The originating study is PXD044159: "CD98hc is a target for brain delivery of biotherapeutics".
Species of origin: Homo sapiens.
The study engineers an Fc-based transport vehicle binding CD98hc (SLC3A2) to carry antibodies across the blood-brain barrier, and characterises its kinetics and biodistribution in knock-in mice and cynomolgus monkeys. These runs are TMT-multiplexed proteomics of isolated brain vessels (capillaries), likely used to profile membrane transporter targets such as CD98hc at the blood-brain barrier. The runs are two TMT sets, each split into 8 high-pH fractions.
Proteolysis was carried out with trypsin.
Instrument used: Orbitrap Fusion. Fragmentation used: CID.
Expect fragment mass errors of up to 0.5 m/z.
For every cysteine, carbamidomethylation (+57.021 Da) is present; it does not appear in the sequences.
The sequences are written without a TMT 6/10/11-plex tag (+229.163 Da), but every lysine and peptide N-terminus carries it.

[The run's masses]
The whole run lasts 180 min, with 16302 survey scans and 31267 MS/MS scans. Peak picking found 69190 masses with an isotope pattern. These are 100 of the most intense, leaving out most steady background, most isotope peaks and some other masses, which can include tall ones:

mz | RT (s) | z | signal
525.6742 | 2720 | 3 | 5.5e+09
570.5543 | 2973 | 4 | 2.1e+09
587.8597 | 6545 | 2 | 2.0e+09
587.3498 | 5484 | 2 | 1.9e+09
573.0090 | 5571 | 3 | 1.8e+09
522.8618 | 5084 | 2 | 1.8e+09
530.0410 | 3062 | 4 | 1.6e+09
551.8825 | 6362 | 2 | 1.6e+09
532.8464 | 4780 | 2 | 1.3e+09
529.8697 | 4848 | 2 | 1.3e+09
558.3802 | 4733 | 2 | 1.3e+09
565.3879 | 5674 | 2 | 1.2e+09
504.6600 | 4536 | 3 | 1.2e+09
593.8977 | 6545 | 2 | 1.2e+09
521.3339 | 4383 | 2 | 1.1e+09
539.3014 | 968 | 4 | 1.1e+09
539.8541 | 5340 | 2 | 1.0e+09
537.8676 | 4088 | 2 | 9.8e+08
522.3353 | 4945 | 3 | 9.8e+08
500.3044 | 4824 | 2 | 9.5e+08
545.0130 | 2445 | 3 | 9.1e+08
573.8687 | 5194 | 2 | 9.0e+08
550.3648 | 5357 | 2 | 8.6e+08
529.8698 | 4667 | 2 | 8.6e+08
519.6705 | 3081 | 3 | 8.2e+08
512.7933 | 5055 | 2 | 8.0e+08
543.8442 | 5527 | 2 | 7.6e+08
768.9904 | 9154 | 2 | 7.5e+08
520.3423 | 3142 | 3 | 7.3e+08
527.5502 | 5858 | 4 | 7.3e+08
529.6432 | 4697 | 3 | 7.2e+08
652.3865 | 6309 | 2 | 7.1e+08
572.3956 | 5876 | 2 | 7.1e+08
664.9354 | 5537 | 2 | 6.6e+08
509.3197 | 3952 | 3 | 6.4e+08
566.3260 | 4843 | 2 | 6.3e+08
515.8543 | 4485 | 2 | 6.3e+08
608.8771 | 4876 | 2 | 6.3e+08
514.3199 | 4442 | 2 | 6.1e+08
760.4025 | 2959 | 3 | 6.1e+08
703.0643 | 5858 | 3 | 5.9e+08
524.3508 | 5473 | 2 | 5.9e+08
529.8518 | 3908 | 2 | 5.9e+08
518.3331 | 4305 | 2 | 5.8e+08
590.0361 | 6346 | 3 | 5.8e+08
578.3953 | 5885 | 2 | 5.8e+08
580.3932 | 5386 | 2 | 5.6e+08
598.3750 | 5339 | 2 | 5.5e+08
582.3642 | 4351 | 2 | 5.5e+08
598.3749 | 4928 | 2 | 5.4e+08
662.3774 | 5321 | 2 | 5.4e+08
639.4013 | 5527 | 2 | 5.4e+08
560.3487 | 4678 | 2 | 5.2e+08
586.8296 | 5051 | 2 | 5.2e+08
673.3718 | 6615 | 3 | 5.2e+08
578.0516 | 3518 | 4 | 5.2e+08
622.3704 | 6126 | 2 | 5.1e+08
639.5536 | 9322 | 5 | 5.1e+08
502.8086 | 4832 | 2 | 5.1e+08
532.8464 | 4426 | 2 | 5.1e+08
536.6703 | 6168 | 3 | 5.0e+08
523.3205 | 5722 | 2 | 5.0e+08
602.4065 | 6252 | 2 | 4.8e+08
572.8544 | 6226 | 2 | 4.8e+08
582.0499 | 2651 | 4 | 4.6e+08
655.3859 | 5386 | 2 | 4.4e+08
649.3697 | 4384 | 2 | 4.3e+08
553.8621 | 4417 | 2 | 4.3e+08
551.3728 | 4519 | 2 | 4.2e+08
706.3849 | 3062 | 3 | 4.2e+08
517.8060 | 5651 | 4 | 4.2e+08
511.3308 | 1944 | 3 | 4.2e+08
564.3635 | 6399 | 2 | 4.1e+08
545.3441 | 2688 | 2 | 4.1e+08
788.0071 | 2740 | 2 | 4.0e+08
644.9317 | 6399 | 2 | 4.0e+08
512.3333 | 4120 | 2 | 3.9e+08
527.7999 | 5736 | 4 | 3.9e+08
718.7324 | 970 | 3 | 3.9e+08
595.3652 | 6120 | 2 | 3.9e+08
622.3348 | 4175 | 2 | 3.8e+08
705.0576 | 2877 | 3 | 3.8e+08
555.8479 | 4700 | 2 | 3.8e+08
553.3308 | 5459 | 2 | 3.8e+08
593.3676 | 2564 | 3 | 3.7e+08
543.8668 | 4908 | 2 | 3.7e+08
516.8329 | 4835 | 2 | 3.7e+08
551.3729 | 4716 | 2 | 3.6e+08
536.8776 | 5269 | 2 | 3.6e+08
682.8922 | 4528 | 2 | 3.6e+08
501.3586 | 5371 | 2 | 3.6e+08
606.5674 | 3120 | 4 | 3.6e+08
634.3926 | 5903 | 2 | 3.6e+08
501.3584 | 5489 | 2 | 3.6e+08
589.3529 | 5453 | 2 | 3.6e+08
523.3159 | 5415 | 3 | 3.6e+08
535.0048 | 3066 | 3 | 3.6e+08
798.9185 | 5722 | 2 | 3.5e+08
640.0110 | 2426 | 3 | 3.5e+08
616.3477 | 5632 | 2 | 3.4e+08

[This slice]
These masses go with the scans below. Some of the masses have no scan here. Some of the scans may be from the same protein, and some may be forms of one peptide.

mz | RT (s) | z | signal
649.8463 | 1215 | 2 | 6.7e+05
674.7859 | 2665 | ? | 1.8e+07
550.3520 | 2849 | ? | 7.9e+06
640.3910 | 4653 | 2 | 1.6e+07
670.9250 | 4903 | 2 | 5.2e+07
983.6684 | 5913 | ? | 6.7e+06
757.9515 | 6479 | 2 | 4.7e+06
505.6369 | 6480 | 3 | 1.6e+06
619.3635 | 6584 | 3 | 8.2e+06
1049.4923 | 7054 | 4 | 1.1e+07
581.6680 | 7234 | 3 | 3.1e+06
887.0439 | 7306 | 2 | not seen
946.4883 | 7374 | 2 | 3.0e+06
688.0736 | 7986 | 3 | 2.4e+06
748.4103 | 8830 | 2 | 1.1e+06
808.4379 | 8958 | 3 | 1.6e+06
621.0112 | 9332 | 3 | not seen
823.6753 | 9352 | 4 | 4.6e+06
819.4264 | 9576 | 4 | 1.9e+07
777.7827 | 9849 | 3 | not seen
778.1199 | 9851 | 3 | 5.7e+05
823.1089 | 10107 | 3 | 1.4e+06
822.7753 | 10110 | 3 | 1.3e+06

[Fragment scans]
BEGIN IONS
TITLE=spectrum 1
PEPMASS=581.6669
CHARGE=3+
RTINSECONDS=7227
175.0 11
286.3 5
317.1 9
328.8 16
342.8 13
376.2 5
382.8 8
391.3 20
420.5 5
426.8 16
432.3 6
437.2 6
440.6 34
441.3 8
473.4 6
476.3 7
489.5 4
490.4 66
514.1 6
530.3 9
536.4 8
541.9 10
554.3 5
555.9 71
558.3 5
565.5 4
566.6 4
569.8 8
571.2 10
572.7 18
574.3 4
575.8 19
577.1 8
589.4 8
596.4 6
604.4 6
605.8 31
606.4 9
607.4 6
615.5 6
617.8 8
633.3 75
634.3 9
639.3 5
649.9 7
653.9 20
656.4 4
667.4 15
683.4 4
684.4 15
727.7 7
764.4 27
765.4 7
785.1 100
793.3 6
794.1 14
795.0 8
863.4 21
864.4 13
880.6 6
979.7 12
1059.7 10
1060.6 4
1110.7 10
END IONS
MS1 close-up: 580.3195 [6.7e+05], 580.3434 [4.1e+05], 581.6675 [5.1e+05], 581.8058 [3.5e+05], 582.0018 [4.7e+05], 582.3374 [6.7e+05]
Likeliest peptide: RQGLPVVMPVFDR
Chance of being right: 99%
Lower-ranked matches: none found
Assigned peaks: 175.0 (y1+), 437.2 (y3+), 536.4 (y4+), 633.3 (y5+), 317.1 (y5++), 382.8 (y6++), 863.4 (y7+), 1059.7 (y9+), 530.3 (y9++), 571.2 (b3+), 286.3 (b3++), 684.4 (b4+), 342.8 (b4++), 391.3 (b5++), 880.6 (b6+), 440.6 (b6++), 979.7 (b7+), 490.4 (b7++), 1110.7 (b8+), 555.9 (b8++), 604.4 (b9++), 653.9 (b10++), 727.7 (b11++), 785.1 (b12++), 606.4 (y11-H2O++), 554.3 (b3-NH3+), 667.4 (b4-NH3+), 656.4 (a4+), 764.4 (y6+ or b5-NH3+), 575.8 (p-H2O+++), 634.3 (y5+ isotope), 864.4 (y7+ isotope), 1060.6 (y9+ isotope)

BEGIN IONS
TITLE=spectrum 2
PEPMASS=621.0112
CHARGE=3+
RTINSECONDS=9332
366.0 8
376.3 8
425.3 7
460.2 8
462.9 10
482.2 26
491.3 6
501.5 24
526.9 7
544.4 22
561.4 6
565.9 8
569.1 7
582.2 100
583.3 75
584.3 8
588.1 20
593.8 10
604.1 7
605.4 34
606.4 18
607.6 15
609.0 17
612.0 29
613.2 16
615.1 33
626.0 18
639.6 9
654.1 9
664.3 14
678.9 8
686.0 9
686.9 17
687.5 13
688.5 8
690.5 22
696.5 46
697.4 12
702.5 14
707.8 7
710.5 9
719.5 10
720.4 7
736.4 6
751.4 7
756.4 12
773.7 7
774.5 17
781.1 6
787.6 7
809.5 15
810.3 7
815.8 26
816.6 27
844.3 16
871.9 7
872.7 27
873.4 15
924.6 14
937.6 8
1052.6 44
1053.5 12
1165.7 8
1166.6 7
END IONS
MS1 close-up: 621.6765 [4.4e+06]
Likeliest peptide: ALSWSYDILTGHIR
Chance of being right: 99%
Lower-ranked matches: none found
Assigned peaks: 425.3 (y3+), 482.2 (y4+), 696.5 (y6+), 809.5 (y7+), 924.6 (y8+), 462.9 (y8++), 544.4 (y9++), 588.1 (y10++), 781.1 (y13++), 501.5 (b3+), 687.5 (b4+), 774.5 (b5+), 937.6 (b6+), 1052.6 (b7+), 526.9 (b7++), 1165.7 (b8+), 690.5 (b10++), 787.6 (b12++), 844.3 (b13++), 756.4 (b5-H2O+), 615.1 (p-H2O+++), 697.4 (y6+ isotope), 1053.5 (b7+ isotope), 1166.6 (b8+ isotope)

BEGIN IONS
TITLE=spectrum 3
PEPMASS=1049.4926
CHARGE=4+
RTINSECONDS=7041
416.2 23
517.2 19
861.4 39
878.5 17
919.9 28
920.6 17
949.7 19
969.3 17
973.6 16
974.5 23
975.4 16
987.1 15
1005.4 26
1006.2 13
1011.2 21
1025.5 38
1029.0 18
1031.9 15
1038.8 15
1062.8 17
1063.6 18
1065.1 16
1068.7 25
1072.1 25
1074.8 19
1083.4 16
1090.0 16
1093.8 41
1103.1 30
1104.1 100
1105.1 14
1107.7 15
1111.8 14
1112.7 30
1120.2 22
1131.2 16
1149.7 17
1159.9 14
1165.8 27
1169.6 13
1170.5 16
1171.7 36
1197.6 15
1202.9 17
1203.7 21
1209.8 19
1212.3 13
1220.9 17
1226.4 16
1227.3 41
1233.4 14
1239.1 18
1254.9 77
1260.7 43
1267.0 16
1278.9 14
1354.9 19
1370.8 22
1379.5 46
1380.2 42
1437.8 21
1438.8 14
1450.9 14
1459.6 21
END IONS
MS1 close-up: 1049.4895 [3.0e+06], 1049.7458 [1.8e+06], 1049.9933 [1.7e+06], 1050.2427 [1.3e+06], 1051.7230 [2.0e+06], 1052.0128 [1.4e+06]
Likeliest peptide: LYGITTALSQCPQGHNYCSVNN[Deamidated]GGCTHLCLATPGSR
Chance of being right: 35%
Lower-ranked matches: LYGITTALSQCPQGHNYCSVNNGGCTHLCLATPGSR isolated at M+1, probability 25%; LYGITTALSQCPQ[Deamidated]GHNYCSVNNGGCTHLCLATPGSR, probability 15%; LYGITTALSQCPQGHN[Deamidated]YCSVNNGGCTHLCLATPGSR, probability 10%; something else, probability 15%
Assigned peaks under the best match: 416.2 (y4+), 517.2 (y5+), 861.4 (y8+), 974.5 (y9+), 1031.9 (y19++), 1267.0 (y23++), 1379.5 (y25++), 1459.6 (y26++), 973.6 (y26+++), 878.5 (b6+), 949.7 (b7+), 1062.8 (b8+), 1149.7 (b9+), 1437.8 (b11+), 1074.8 (b27+++), 1165.8 (b29+++), 1227.3 (b31+++), 1104.1 (y20-H2O++), 1112.7 (y20++ or b28+++), 1260.7 (b32+++ or b10-NH3+), 975.4 (y9+ isotope), 1438.8 (b11+ isotope)

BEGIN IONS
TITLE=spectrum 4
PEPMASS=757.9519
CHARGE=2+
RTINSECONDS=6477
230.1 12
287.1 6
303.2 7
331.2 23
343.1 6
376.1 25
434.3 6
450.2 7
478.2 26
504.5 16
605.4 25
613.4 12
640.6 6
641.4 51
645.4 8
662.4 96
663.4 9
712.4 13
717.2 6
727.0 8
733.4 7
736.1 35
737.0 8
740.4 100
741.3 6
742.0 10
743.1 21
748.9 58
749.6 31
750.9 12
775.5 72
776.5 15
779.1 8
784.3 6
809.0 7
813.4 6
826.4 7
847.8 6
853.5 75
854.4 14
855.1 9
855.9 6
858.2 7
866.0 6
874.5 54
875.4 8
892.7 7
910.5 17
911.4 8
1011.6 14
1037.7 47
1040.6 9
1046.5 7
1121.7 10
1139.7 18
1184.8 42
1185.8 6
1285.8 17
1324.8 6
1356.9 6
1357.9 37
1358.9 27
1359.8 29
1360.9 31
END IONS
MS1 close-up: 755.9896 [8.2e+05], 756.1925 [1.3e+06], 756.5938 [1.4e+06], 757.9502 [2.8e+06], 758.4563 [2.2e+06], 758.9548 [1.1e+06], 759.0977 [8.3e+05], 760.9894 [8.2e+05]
Likeliest peptide: TFYVIGTQK
Chance of being right: 99%
Lower-ranked matches: none found
Assigned peaks: 376.1 (y1+), 504.5 (y2+), 605.4 (y3+), 662.4 (y4+), 775.5 (y5+), 874.5 (y6+), 1037.7 (y7+), 1184.8 (y8+), 331.2 (b1+), 478.2 (b2+), 641.4 (b3+), 740.4 (b4+), 853.5 (b5+), 910.5 (b6+), 1011.6 (b7+), 1139.7 (b8+), 645.4 (y4-NH3+), 1121.7 (b8-H2O+), 303.2 (a1+), 450.2 (a2+), 613.4 (a3+), 712.4 (a4+), 748.9 (p-H2O++), 663.4 (y4+ isotope), 741.3 (b4+ isotope), 776.5 (y5+ isotope), 854.4 (b5+ isotope), 875.4 (y6+ isotope), 911.4 (b6+ isotope), 1185.8 (y8+ isotope)

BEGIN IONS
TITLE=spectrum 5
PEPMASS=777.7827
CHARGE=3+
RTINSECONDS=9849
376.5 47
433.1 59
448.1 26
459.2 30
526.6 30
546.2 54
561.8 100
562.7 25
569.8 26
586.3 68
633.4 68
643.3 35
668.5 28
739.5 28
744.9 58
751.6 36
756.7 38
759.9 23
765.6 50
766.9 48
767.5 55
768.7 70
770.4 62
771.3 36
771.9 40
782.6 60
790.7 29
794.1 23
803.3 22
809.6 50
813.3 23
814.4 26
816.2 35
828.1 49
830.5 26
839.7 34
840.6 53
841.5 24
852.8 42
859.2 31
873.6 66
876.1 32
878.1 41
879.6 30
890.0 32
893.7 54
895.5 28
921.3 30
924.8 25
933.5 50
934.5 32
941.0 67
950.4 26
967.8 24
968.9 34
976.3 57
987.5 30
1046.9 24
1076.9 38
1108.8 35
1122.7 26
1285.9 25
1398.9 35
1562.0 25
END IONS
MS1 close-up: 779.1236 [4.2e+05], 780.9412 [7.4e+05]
Likeliest peptide: QIDPVLQVYLYHSLGK
Chance of being right: 99%
Lower-ranked matches: none found
Assigned peaks: 376.5 (y1+), 433.1 (y2+), 546.2 (y3+), 633.4 (y4+), 770.4 (y5+), 933.5 (y6+), 1046.9 (y7+), 873.6 (y13++), 987.5 (y15++), 586.3 (b3+), 782.6 (b5+), 895.5 (b6+), 1122.7 (b8+), 561.8 (b8++), 1285.9 (b9+), 643.3 (b9++), 1398.9 (b10+), 1562.0 (b11+), 893.7 (b13++), 950.4 (b14++), 771.9 (p-H2O+++), 771.3 (y5+ isotope), 934.5 (y6+ isotope)

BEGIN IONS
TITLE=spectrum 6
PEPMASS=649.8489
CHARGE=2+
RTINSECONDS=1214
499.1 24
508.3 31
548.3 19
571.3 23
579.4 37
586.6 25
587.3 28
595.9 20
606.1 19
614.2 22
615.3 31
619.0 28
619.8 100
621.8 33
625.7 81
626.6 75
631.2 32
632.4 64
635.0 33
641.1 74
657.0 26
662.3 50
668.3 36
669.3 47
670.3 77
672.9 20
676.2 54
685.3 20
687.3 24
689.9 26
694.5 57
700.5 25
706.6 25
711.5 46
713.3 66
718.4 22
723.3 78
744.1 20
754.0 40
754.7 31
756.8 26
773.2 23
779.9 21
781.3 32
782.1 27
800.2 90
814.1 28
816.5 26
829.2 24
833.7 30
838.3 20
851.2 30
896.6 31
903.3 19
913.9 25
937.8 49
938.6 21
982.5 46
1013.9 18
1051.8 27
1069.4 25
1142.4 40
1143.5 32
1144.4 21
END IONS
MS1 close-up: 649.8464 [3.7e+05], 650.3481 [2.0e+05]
Likeliest peptide: SMQHSPNLR
Chance of being right: 90%
Lower-ranked matches: none found
Assigned peaks: 499.1 (y4+), 723.3 (y6+), 851.2 (y7+), 982.5 (y8+), 713.3 (b4+), 800.2 (b5+), 548.3 (a3+), 641.1 (p-H2O++)

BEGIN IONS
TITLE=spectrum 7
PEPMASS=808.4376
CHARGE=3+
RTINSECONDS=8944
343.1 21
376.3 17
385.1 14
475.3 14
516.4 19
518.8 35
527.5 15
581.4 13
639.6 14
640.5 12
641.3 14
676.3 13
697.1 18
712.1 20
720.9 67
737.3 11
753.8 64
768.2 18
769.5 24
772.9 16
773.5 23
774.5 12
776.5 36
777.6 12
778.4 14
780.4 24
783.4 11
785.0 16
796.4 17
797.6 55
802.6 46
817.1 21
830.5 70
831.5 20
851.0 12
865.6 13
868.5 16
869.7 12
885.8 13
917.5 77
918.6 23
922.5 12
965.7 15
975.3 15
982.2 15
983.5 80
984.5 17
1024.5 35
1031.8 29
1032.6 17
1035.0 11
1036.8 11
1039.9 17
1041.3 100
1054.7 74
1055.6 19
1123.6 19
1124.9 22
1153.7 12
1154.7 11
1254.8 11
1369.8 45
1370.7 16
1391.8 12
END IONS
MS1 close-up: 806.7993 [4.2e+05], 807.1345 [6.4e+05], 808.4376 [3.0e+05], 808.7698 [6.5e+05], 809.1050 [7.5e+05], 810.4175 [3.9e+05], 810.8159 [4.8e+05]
Likeliest peptide: IPNSGAVDWTVHSGPQLLFR
Chance of being right: 99%
Lower-ranked matches: none found
Assigned peaks: 773.5 (y6+), 830.5 (y7+), 917.5 (y8+), 1054.7 (y9+), 1153.7 (y10+), 1254.8 (y11+), 720.9 (y12++), 778.4 (y13++), 1041.3 (y19++), 769.5 (b6+), 868.5 (b7+), 983.5 (b8+), 1369.8 (b11+), 753.8 (b12++), 797.6 (b13++), 712.1 (y12-H2O++), 817.1 (b14-H2O++), 865.6 (b15-H2O++), 802.6 (p-H2O+++), 774.5 (y6+ isotope), 831.5 (y7+ isotope), 869.7 (b7+ isotope), 918.6 (y8+ isotope), 984.5 (b8+ isotope), 1055.6 (y9+ isotope), 1154.7 (y10+ isotope), 1370.7 (b11+ isotope)

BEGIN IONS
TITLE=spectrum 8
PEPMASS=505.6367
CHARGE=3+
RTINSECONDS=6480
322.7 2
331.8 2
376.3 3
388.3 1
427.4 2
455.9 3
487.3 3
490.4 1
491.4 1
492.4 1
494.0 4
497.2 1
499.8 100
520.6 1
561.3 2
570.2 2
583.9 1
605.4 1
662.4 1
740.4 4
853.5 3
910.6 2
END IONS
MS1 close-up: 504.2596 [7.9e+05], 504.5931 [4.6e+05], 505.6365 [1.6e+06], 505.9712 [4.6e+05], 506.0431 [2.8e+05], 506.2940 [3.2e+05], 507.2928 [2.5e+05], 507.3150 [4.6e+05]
The same neutral mass as scan 4, at another charge and at about the same time. The peaks in common include that scan's b4+, b5+, y1+ and y4+.
Likeliest peptide: TFYVIGTQK
Chance of being right: 99%
Lower-ranked matches: none found
Assigned peaks: 376.3 (y1+), 662.4 (y4+), 740.4 (b4+), 853.5 (b5+), 455.9 (b6++), 570.2 (b8++), 487.3 (y2-NH3+), 499.8 (p-H2O+++)

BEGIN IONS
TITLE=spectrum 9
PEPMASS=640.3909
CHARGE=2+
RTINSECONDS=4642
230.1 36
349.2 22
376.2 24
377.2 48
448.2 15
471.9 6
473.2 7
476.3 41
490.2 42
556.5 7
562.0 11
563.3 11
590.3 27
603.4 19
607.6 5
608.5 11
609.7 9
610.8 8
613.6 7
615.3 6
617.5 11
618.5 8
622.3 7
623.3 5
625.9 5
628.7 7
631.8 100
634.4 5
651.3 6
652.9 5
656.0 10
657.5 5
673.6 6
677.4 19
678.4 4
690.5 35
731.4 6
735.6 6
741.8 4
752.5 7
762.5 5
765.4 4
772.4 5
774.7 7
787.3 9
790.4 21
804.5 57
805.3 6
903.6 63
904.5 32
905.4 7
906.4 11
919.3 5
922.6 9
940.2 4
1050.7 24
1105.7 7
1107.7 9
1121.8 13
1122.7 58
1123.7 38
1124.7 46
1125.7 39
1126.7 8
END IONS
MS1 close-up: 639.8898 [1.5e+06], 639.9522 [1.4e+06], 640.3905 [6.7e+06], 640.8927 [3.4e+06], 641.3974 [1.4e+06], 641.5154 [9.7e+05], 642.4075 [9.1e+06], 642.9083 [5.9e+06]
Likeliest peptide: FVNSINK
Chance of being right: 99%
Lower-ranked matches: none found
Assigned peaks: 376.2 (y1+), 490.2 (y2+), 603.4 (y3+), 690.5 (y4+), 804.5 (y5+), 903.6 (y6+), 377.2 (b1+), 476.3 (b2+), 590.3 (b3+), 677.4 (b4+), 790.4 (b5+), 772.4 (b5-H2O+), 349.2 (a1+), 448.2 (a2+), 762.5 (a5+), 631.8 (p-H2O++), 678.4 (b4+ isotope), 805.3 (y5+ isotope)

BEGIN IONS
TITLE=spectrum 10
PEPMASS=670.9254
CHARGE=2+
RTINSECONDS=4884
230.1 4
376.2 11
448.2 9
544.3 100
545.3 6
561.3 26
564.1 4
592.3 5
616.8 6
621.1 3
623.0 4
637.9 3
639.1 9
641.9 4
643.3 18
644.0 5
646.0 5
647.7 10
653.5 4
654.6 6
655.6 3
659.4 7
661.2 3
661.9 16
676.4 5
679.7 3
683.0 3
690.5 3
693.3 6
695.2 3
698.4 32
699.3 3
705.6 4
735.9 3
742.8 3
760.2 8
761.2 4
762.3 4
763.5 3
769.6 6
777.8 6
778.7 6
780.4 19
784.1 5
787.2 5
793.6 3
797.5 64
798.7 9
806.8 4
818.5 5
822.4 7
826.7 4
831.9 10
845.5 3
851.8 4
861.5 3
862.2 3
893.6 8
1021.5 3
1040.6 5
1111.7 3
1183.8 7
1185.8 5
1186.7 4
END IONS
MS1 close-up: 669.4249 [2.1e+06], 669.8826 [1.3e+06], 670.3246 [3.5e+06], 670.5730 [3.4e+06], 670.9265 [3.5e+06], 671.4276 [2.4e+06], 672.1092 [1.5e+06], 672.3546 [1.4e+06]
Likeliest peptide: AFLHVPAK
Chance of being right: 99%
Lower-ranked matches: none found
Assigned peaks: 376.2 (y1+), 544.3 (y3+), 643.3 (y4+), 780.4 (y5+), 893.6 (y6+), 1040.6 (y7+), 448.2 (b2+), 561.3 (b3+), 698.4 (b4+), 797.5 (b5+), 661.9 (p-H2O++), 545.3 (y3+ isotope), 699.3 (b4+ isotope)

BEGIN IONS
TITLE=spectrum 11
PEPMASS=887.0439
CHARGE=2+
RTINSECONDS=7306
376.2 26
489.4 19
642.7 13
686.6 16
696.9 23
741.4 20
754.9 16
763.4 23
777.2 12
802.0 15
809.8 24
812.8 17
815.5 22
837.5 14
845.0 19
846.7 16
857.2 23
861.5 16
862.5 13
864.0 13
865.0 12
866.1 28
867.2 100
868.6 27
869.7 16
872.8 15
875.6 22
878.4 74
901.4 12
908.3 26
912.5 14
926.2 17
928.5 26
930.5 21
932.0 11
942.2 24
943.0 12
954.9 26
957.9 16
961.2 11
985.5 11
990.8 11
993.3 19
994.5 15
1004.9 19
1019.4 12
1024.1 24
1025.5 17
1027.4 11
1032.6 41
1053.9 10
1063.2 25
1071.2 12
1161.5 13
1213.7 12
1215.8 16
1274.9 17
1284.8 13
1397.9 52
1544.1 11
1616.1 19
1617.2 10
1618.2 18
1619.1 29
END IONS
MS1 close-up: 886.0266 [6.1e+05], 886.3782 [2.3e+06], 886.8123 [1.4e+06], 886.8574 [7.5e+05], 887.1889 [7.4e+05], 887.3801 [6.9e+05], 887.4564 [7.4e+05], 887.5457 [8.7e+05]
Likeliest peptide: LRLEVNMQALK
Chance of being right: 98%
Lower-ranked matches: none found
Assigned peaks: 376.2 (y1+), 489.4 (y2+), 1032.6 (y7+), 1161.5 (y8+), 1274.9 (y9+), 741.4 (b4+), 1213.7 (b8+), 1284.8 (b9+), 1397.9 (b10+), 878.4 (p-H2O++)

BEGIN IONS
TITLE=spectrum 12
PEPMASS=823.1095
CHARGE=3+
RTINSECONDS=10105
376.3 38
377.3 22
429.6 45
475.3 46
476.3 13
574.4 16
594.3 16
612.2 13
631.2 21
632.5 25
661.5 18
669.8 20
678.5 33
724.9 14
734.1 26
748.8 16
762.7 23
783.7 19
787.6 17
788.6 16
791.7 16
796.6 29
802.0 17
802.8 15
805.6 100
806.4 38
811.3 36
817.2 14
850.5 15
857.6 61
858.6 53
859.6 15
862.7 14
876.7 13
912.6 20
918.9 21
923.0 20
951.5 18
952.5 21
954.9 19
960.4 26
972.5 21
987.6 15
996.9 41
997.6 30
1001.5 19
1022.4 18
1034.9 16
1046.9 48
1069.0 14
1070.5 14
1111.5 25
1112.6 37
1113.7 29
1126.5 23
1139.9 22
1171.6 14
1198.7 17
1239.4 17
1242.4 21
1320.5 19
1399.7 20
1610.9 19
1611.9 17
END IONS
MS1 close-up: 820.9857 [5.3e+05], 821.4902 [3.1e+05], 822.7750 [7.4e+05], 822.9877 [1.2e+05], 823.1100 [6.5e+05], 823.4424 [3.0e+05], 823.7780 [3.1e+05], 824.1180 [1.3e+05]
Likeliest peptide: LCFSLTCPLGSGSPEGVVK isolated at M+1
Chance of being right: 99%
Lower-ranked matches: none found
Assigned peaks: 376.3 (y1+), 475.3 (y2+), 574.4 (y3+), 631.2 (y4+), 857.6 (y6+), 429.6 (y6++), 1001.5 (y8+), 678.5 (y12++), 850.5 (b5+), 951.5 (b6+), 1111.5 (b7+), 661.5 (b9++), 805.6 (b13++), 918.9 (b15++), 996.9 (b17++), 796.6 (b13-H2O++), 987.6 (b17-H2O++), 476.3 (y2+ isotope)

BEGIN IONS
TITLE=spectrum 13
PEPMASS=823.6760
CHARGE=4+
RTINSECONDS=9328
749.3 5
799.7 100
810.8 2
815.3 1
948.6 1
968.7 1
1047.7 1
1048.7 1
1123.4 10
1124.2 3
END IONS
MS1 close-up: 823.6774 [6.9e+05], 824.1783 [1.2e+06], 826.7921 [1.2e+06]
Likeliest peptide: unidentified

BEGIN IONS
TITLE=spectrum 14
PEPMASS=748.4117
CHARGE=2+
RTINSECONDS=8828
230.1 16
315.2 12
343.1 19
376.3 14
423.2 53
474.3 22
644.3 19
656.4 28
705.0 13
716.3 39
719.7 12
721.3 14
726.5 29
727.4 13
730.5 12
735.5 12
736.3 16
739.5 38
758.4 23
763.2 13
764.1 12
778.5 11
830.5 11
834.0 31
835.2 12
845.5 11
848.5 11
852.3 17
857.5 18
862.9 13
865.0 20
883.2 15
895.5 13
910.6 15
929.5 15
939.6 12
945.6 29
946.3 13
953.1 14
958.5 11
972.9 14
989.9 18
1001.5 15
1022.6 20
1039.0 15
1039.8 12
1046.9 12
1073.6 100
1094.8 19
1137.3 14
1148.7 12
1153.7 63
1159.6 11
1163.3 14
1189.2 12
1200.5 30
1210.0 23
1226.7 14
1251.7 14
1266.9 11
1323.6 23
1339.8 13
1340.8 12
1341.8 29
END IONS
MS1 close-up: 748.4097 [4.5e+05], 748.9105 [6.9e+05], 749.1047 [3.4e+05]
Likeliest peptide: LMGINVTDFTR
Chance of being right: 99%
Lower-ranked matches: none found
Assigned peaks: 423.2 (y3+), 852.3 (y7+), 1022.6 (y9+), 1153.7 (y10+), 343.1 (b1+), 474.3 (b2+), 644.3 (b4+), 758.4 (b5+), 857.5 (b6+), 958.5 (b7+), 1073.6 (b8+), 721.3 (y6-NH3+), 315.2 (a1+), 730.5 (a5+), 739.5 (p-H2O++)

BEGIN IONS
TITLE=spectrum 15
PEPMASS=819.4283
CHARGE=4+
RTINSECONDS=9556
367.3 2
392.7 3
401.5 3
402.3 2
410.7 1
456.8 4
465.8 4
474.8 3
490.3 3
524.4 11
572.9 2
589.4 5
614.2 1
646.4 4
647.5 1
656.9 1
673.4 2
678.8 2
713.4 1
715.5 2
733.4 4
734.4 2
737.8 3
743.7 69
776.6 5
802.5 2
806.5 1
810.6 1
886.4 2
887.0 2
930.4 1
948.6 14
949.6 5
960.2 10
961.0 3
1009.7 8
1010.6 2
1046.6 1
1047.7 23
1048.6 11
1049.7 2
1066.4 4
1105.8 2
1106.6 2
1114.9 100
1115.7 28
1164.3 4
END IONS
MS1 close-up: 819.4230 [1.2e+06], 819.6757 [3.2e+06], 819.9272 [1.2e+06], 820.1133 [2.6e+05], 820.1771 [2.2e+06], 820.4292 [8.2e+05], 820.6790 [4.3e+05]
Likeliest peptide: IFVGSSQVPIVFENTDLHSYVVMNHGR
Chance of being right: 99%
Lower-ranked matches: none found
Assigned peaks: 960.2 (y16++), 1009.7 (y17++), 1114.9 (y19++), 743.7 (y19+++), 1164.3 (y20++), 776.6 (y20+++), 490.3 (b2+), 589.4 (b3+), 646.4 (b4+), 733.4 (b5+), 948.6 (b7+), 474.8 (b7++), 1047.7 (b8+), 524.4 (b8++), 647.5 (b4+ isotope), 734.4 (b5+ isotope), 949.6 (b7+ isotope), 1048.6 (b8+ isotope)

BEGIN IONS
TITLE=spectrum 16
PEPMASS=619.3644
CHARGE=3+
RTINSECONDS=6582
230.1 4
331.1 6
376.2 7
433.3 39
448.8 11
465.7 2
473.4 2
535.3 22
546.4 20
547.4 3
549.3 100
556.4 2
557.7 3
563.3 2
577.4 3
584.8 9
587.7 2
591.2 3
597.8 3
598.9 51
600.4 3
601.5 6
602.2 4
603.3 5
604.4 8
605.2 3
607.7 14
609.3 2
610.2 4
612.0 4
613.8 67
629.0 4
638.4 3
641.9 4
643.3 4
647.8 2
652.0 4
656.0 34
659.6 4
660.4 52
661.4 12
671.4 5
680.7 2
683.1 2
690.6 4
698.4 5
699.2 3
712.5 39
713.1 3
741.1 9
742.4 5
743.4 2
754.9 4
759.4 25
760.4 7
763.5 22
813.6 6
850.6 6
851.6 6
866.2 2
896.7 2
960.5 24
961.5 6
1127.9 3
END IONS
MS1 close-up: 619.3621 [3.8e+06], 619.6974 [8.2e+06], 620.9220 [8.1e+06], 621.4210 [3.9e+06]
Likeliest peptide: TPTLGGGFHVNLGK
Chance of being right: 99%
Lower-ranked matches: none found
Assigned peaks: 376.2 (y1+), 433.3 (y2+), 546.4 (y3+), 660.4 (y4+), 759.4 (y5+), 448.8 (y6++), 607.7 (y10++), 763.5 (y13++), 331.1 (b1+), 813.6 (b7+), 960.5 (b8+), 549.3 (b9++), 598.9 (b10++), 656.0 (b11++), 712.5 (b12++), 741.1 (b13++), 742.4 (y5-NH3+), 613.8 (p-H2O+++), 547.4 (y3+ isotope), 661.4 (y4+ isotope), 743.4 (y5-NH3+ isotope), 760.4 (y5+ isotope), 961.5 (b8+ isotope)

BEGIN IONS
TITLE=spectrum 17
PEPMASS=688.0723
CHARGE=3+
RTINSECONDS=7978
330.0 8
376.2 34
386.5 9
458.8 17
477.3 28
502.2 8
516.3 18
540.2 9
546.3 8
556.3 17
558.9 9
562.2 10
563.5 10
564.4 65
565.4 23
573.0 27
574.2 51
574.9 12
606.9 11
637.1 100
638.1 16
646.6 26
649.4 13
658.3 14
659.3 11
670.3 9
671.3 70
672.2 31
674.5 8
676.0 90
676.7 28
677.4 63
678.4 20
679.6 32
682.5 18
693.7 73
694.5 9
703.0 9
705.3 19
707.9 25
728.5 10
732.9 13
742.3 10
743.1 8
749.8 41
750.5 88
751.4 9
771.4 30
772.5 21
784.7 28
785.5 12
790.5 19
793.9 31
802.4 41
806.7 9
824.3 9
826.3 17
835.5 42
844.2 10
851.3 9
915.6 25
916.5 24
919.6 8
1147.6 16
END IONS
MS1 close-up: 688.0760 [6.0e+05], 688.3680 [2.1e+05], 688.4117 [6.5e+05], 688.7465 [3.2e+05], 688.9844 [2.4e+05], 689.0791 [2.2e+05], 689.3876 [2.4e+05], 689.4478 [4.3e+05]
Likeliest peptide: YQHLPYIQILSTK
Chance of being right: 99%
Lower-ranked matches: none found
Assigned peaks: 376.2 (y1+), 477.3 (y2+), 564.4 (y3+), 677.4 (y4+), 790.5 (y5+), 646.6 (y9++), 703.0 (y10++), 835.5 (y12++), 658.3 (b3+), 386.5 (b4++), 573.0 (b7++), 637.1 (b8++), 693.7 (b9++), 749.8 (b10++), 793.9 (b11++), 844.2 (b12++), 546.3 (y3-H2O+), 516.3 (y7++ or b6++), 771.4 (b4+ or y11++), 565.4 (y3+ isotope), 678.4 (y4+ isotope)

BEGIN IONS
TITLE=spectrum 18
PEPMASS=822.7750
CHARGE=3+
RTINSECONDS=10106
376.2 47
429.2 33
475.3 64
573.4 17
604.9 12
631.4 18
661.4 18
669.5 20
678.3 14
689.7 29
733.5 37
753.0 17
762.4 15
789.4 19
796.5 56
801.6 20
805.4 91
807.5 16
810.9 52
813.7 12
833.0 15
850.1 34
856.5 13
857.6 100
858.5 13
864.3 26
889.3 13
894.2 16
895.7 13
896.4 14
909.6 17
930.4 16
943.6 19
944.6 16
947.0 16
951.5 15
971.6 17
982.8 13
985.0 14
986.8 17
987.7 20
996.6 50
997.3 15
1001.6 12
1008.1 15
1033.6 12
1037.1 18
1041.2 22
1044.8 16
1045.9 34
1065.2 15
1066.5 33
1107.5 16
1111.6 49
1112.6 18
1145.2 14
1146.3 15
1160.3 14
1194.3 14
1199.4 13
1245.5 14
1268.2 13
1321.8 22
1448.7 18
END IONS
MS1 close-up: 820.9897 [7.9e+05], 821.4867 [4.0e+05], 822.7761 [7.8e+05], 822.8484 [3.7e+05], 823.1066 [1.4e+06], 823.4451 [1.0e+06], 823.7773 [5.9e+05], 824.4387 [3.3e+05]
Likeliest peptide: LCFSLTCPLGSGSPEGVVK
Chance of being right: 99%
Lower-ranked matches: none found
Assigned peaks: 376.2 (y1+), 475.3 (y2+), 631.4 (y4+), 857.6 (y6+), 429.2 (y6++), 1001.6 (y8+), 573.4 (y10++), 678.3 (y12++), 982.8 (y17++), 951.5 (b6+), 1111.6 (b7+), 1321.8 (b9+), 661.4 (b9++), 733.5 (b11++), 762.4 (b12++), 805.4 (b13++), 947.0 (b16++), 996.6 (b17++), 1045.9 (b18++), 753.0 (b12-H2O++), 796.5 (b13-H2O++), 1037.1 (b18-H2O++), 858.5 (y6+ isotope), 1112.6 (b7+ isotope)

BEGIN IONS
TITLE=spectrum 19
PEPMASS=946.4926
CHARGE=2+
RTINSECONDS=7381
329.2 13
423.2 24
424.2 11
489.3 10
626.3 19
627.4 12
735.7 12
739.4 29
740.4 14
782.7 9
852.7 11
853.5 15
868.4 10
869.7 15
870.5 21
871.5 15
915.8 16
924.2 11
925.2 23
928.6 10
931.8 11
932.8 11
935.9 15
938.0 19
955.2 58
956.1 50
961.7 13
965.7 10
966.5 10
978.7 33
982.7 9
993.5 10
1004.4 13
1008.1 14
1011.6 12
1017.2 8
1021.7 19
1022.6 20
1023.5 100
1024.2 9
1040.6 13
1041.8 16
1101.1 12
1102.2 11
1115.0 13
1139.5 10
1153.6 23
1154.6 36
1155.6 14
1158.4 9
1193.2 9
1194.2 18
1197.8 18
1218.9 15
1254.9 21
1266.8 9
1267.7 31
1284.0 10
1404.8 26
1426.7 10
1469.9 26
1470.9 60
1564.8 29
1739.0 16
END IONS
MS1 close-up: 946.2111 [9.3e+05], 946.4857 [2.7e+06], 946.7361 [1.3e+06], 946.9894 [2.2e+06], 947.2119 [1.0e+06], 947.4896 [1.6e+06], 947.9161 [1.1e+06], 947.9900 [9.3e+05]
Against scan 14, the neutral mass is about 396.16 Da heavier. Shared peaks include scan 14's y3+ and y10+. Shifted by that mass: scan 14's b1+ to 739.4 (b4+ here), b2+ to 870.5 (b5+ here), b4+ to 1040.6 (b7+ here), b5+ to 1154.6 (b8+ here), b8+ to 1469.9 (b11+ here).
Likeliest peptide: VCHLMGINVTDFTR
Chance of being right: 90%
Lower-ranked matches: none found
Assigned peaks: 423.2 (y3+), 965.7 (y8+), 1153.6 (y10+), 1266.8 (y11+), 782.7 (y13++), 329.2 (b1+), 489.3 (b2+), 626.3 (b3+), 739.4 (b4+), 870.5 (b5+), 1040.6 (b7+), 1154.6 (b8+), 1469.9 (b11+), 852.7 (y7+ or b5-H2O+), 1022.6 (y9+ or b7-H2O+), 740.4 (b4+ isotope), 871.5 (b5+ isotope), 1155.6 (b8+ isotope)

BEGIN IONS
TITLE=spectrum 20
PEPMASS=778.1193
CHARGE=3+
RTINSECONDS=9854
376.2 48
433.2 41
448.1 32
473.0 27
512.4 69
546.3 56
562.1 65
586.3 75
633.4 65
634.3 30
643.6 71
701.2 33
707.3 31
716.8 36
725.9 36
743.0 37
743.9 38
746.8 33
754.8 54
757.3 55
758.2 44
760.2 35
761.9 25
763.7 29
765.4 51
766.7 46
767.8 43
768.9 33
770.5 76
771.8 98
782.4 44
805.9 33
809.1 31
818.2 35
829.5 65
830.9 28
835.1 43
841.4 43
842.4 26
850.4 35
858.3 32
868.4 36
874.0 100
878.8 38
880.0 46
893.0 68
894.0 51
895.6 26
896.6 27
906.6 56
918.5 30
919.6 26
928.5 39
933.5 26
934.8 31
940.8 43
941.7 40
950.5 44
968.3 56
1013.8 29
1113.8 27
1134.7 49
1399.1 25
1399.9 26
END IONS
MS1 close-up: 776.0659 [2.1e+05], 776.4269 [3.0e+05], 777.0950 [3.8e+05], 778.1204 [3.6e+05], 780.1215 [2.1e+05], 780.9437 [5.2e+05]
Likeliest peptide: QIDPVLQVYLYHSLGK isolated at M+1
Chance of being right: 85%
Lower-ranked matches: QIDPVLQ[Deamidated]VYLYHSLGK, probability 10%
The 1 Da shift has two readings: isotope or deamidation.
Assigned peaks under the best match: 376.2 (y1+), 433.2 (y2+), 546.3 (y3+), 633.4 (y4+), 770.5 (y5+), 933.5 (y6+), 874.0 (y13++), 586.3 (b3+), 782.4 (b5+), 895.6 (b6+), 562.1 (b8++), 643.6 (b9++), 850.4 (b12++), 950.5 (b14++), 771.8 (p-H2O+++), 634.3 (y4+ isotope)

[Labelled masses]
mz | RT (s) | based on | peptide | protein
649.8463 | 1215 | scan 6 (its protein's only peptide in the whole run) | SMQHSPNLR | NEBL (rests on one peptide)
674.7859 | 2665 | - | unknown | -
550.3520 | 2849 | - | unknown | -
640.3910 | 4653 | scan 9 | FVNSINK | PDE8B (or a close relative)
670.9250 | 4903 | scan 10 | AFLHVPAK | NID1
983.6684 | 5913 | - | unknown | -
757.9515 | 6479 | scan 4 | TFYVIGTQK | FRMD3
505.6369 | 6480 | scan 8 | TFYVIGTQK | FRMD3
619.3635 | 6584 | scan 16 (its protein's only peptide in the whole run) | TPTLGGGFHVNLGK | BRF1 (rests on one peptide)
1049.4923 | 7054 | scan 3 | LYGITTALSQCPQGHNYCSVNN[Deamidated]GGCTHLCLATPGSR (modification uncertain) | NID1
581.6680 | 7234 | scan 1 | RQGLPVVMPVFDR | PDE8B
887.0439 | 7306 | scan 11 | LRLEVNMQALK | MYH11
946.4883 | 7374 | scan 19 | VCHLMGINVTDFTR | MYH11
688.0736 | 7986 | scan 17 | YQHLPYIQILSTK | INPP5K
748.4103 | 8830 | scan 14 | LMGINVTDFTR | MYH11
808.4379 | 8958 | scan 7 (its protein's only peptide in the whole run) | IPNSGAVDWTVHSGPQLLFR | MAP2K5 (rests on one peptide)
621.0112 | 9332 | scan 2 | ALSWSYDILTGHIR | FRMD3
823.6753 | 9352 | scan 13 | unknown | -
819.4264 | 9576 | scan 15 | IFVGSSQVPIVFENTDLHSYVVMNHGR | NID1
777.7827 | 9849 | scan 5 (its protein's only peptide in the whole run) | QIDPVLQVYLYHSLGK | JAK2 (rests on one peptide)
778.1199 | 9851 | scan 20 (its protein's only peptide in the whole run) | QIDPVLQVYLYHSLGK isolated at M+1 | JAK2 (rests on one peptide)
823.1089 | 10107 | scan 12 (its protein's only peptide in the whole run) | LCFSLTCPLGSGSPEGVVK isolated at M+1 | CBX7 (rests on one peptide)
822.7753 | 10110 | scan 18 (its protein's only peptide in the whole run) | LCFSLTCPLGSGSPEGVVK | CBX7 (rests on one peptide)

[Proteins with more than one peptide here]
- Scans 1 and 9: 2 peptides of High affinity cAMP-specific and IBMX-insensitive 3',5'-cyclic phosphodiesterase 8B (PDE8B, O95263). These scans cover residues 739-745 and 812-824 of its 885 residues. 1 of the peptides could also come from a close relative.
- Scans 2, 4 and 8: 2 peptides of FERM domain-containing protein 3 (FRMD3, A2A2Y4). These scans cover residues 270-278 and 507-520 of its 597 residues.
- Scans 3, 10 and 15: 3 peptides of Nidogen-1 (NID1, P14543). These scans cover residues 442-468, 971-978 and 1195-1230 of its 1247 residues.
- Scans 11, 14 and 19: 3 peptides of Myosin-11 (MYH11, P35749). These scans cover residues 381-394 and 1563-1573 of its 1972 residues.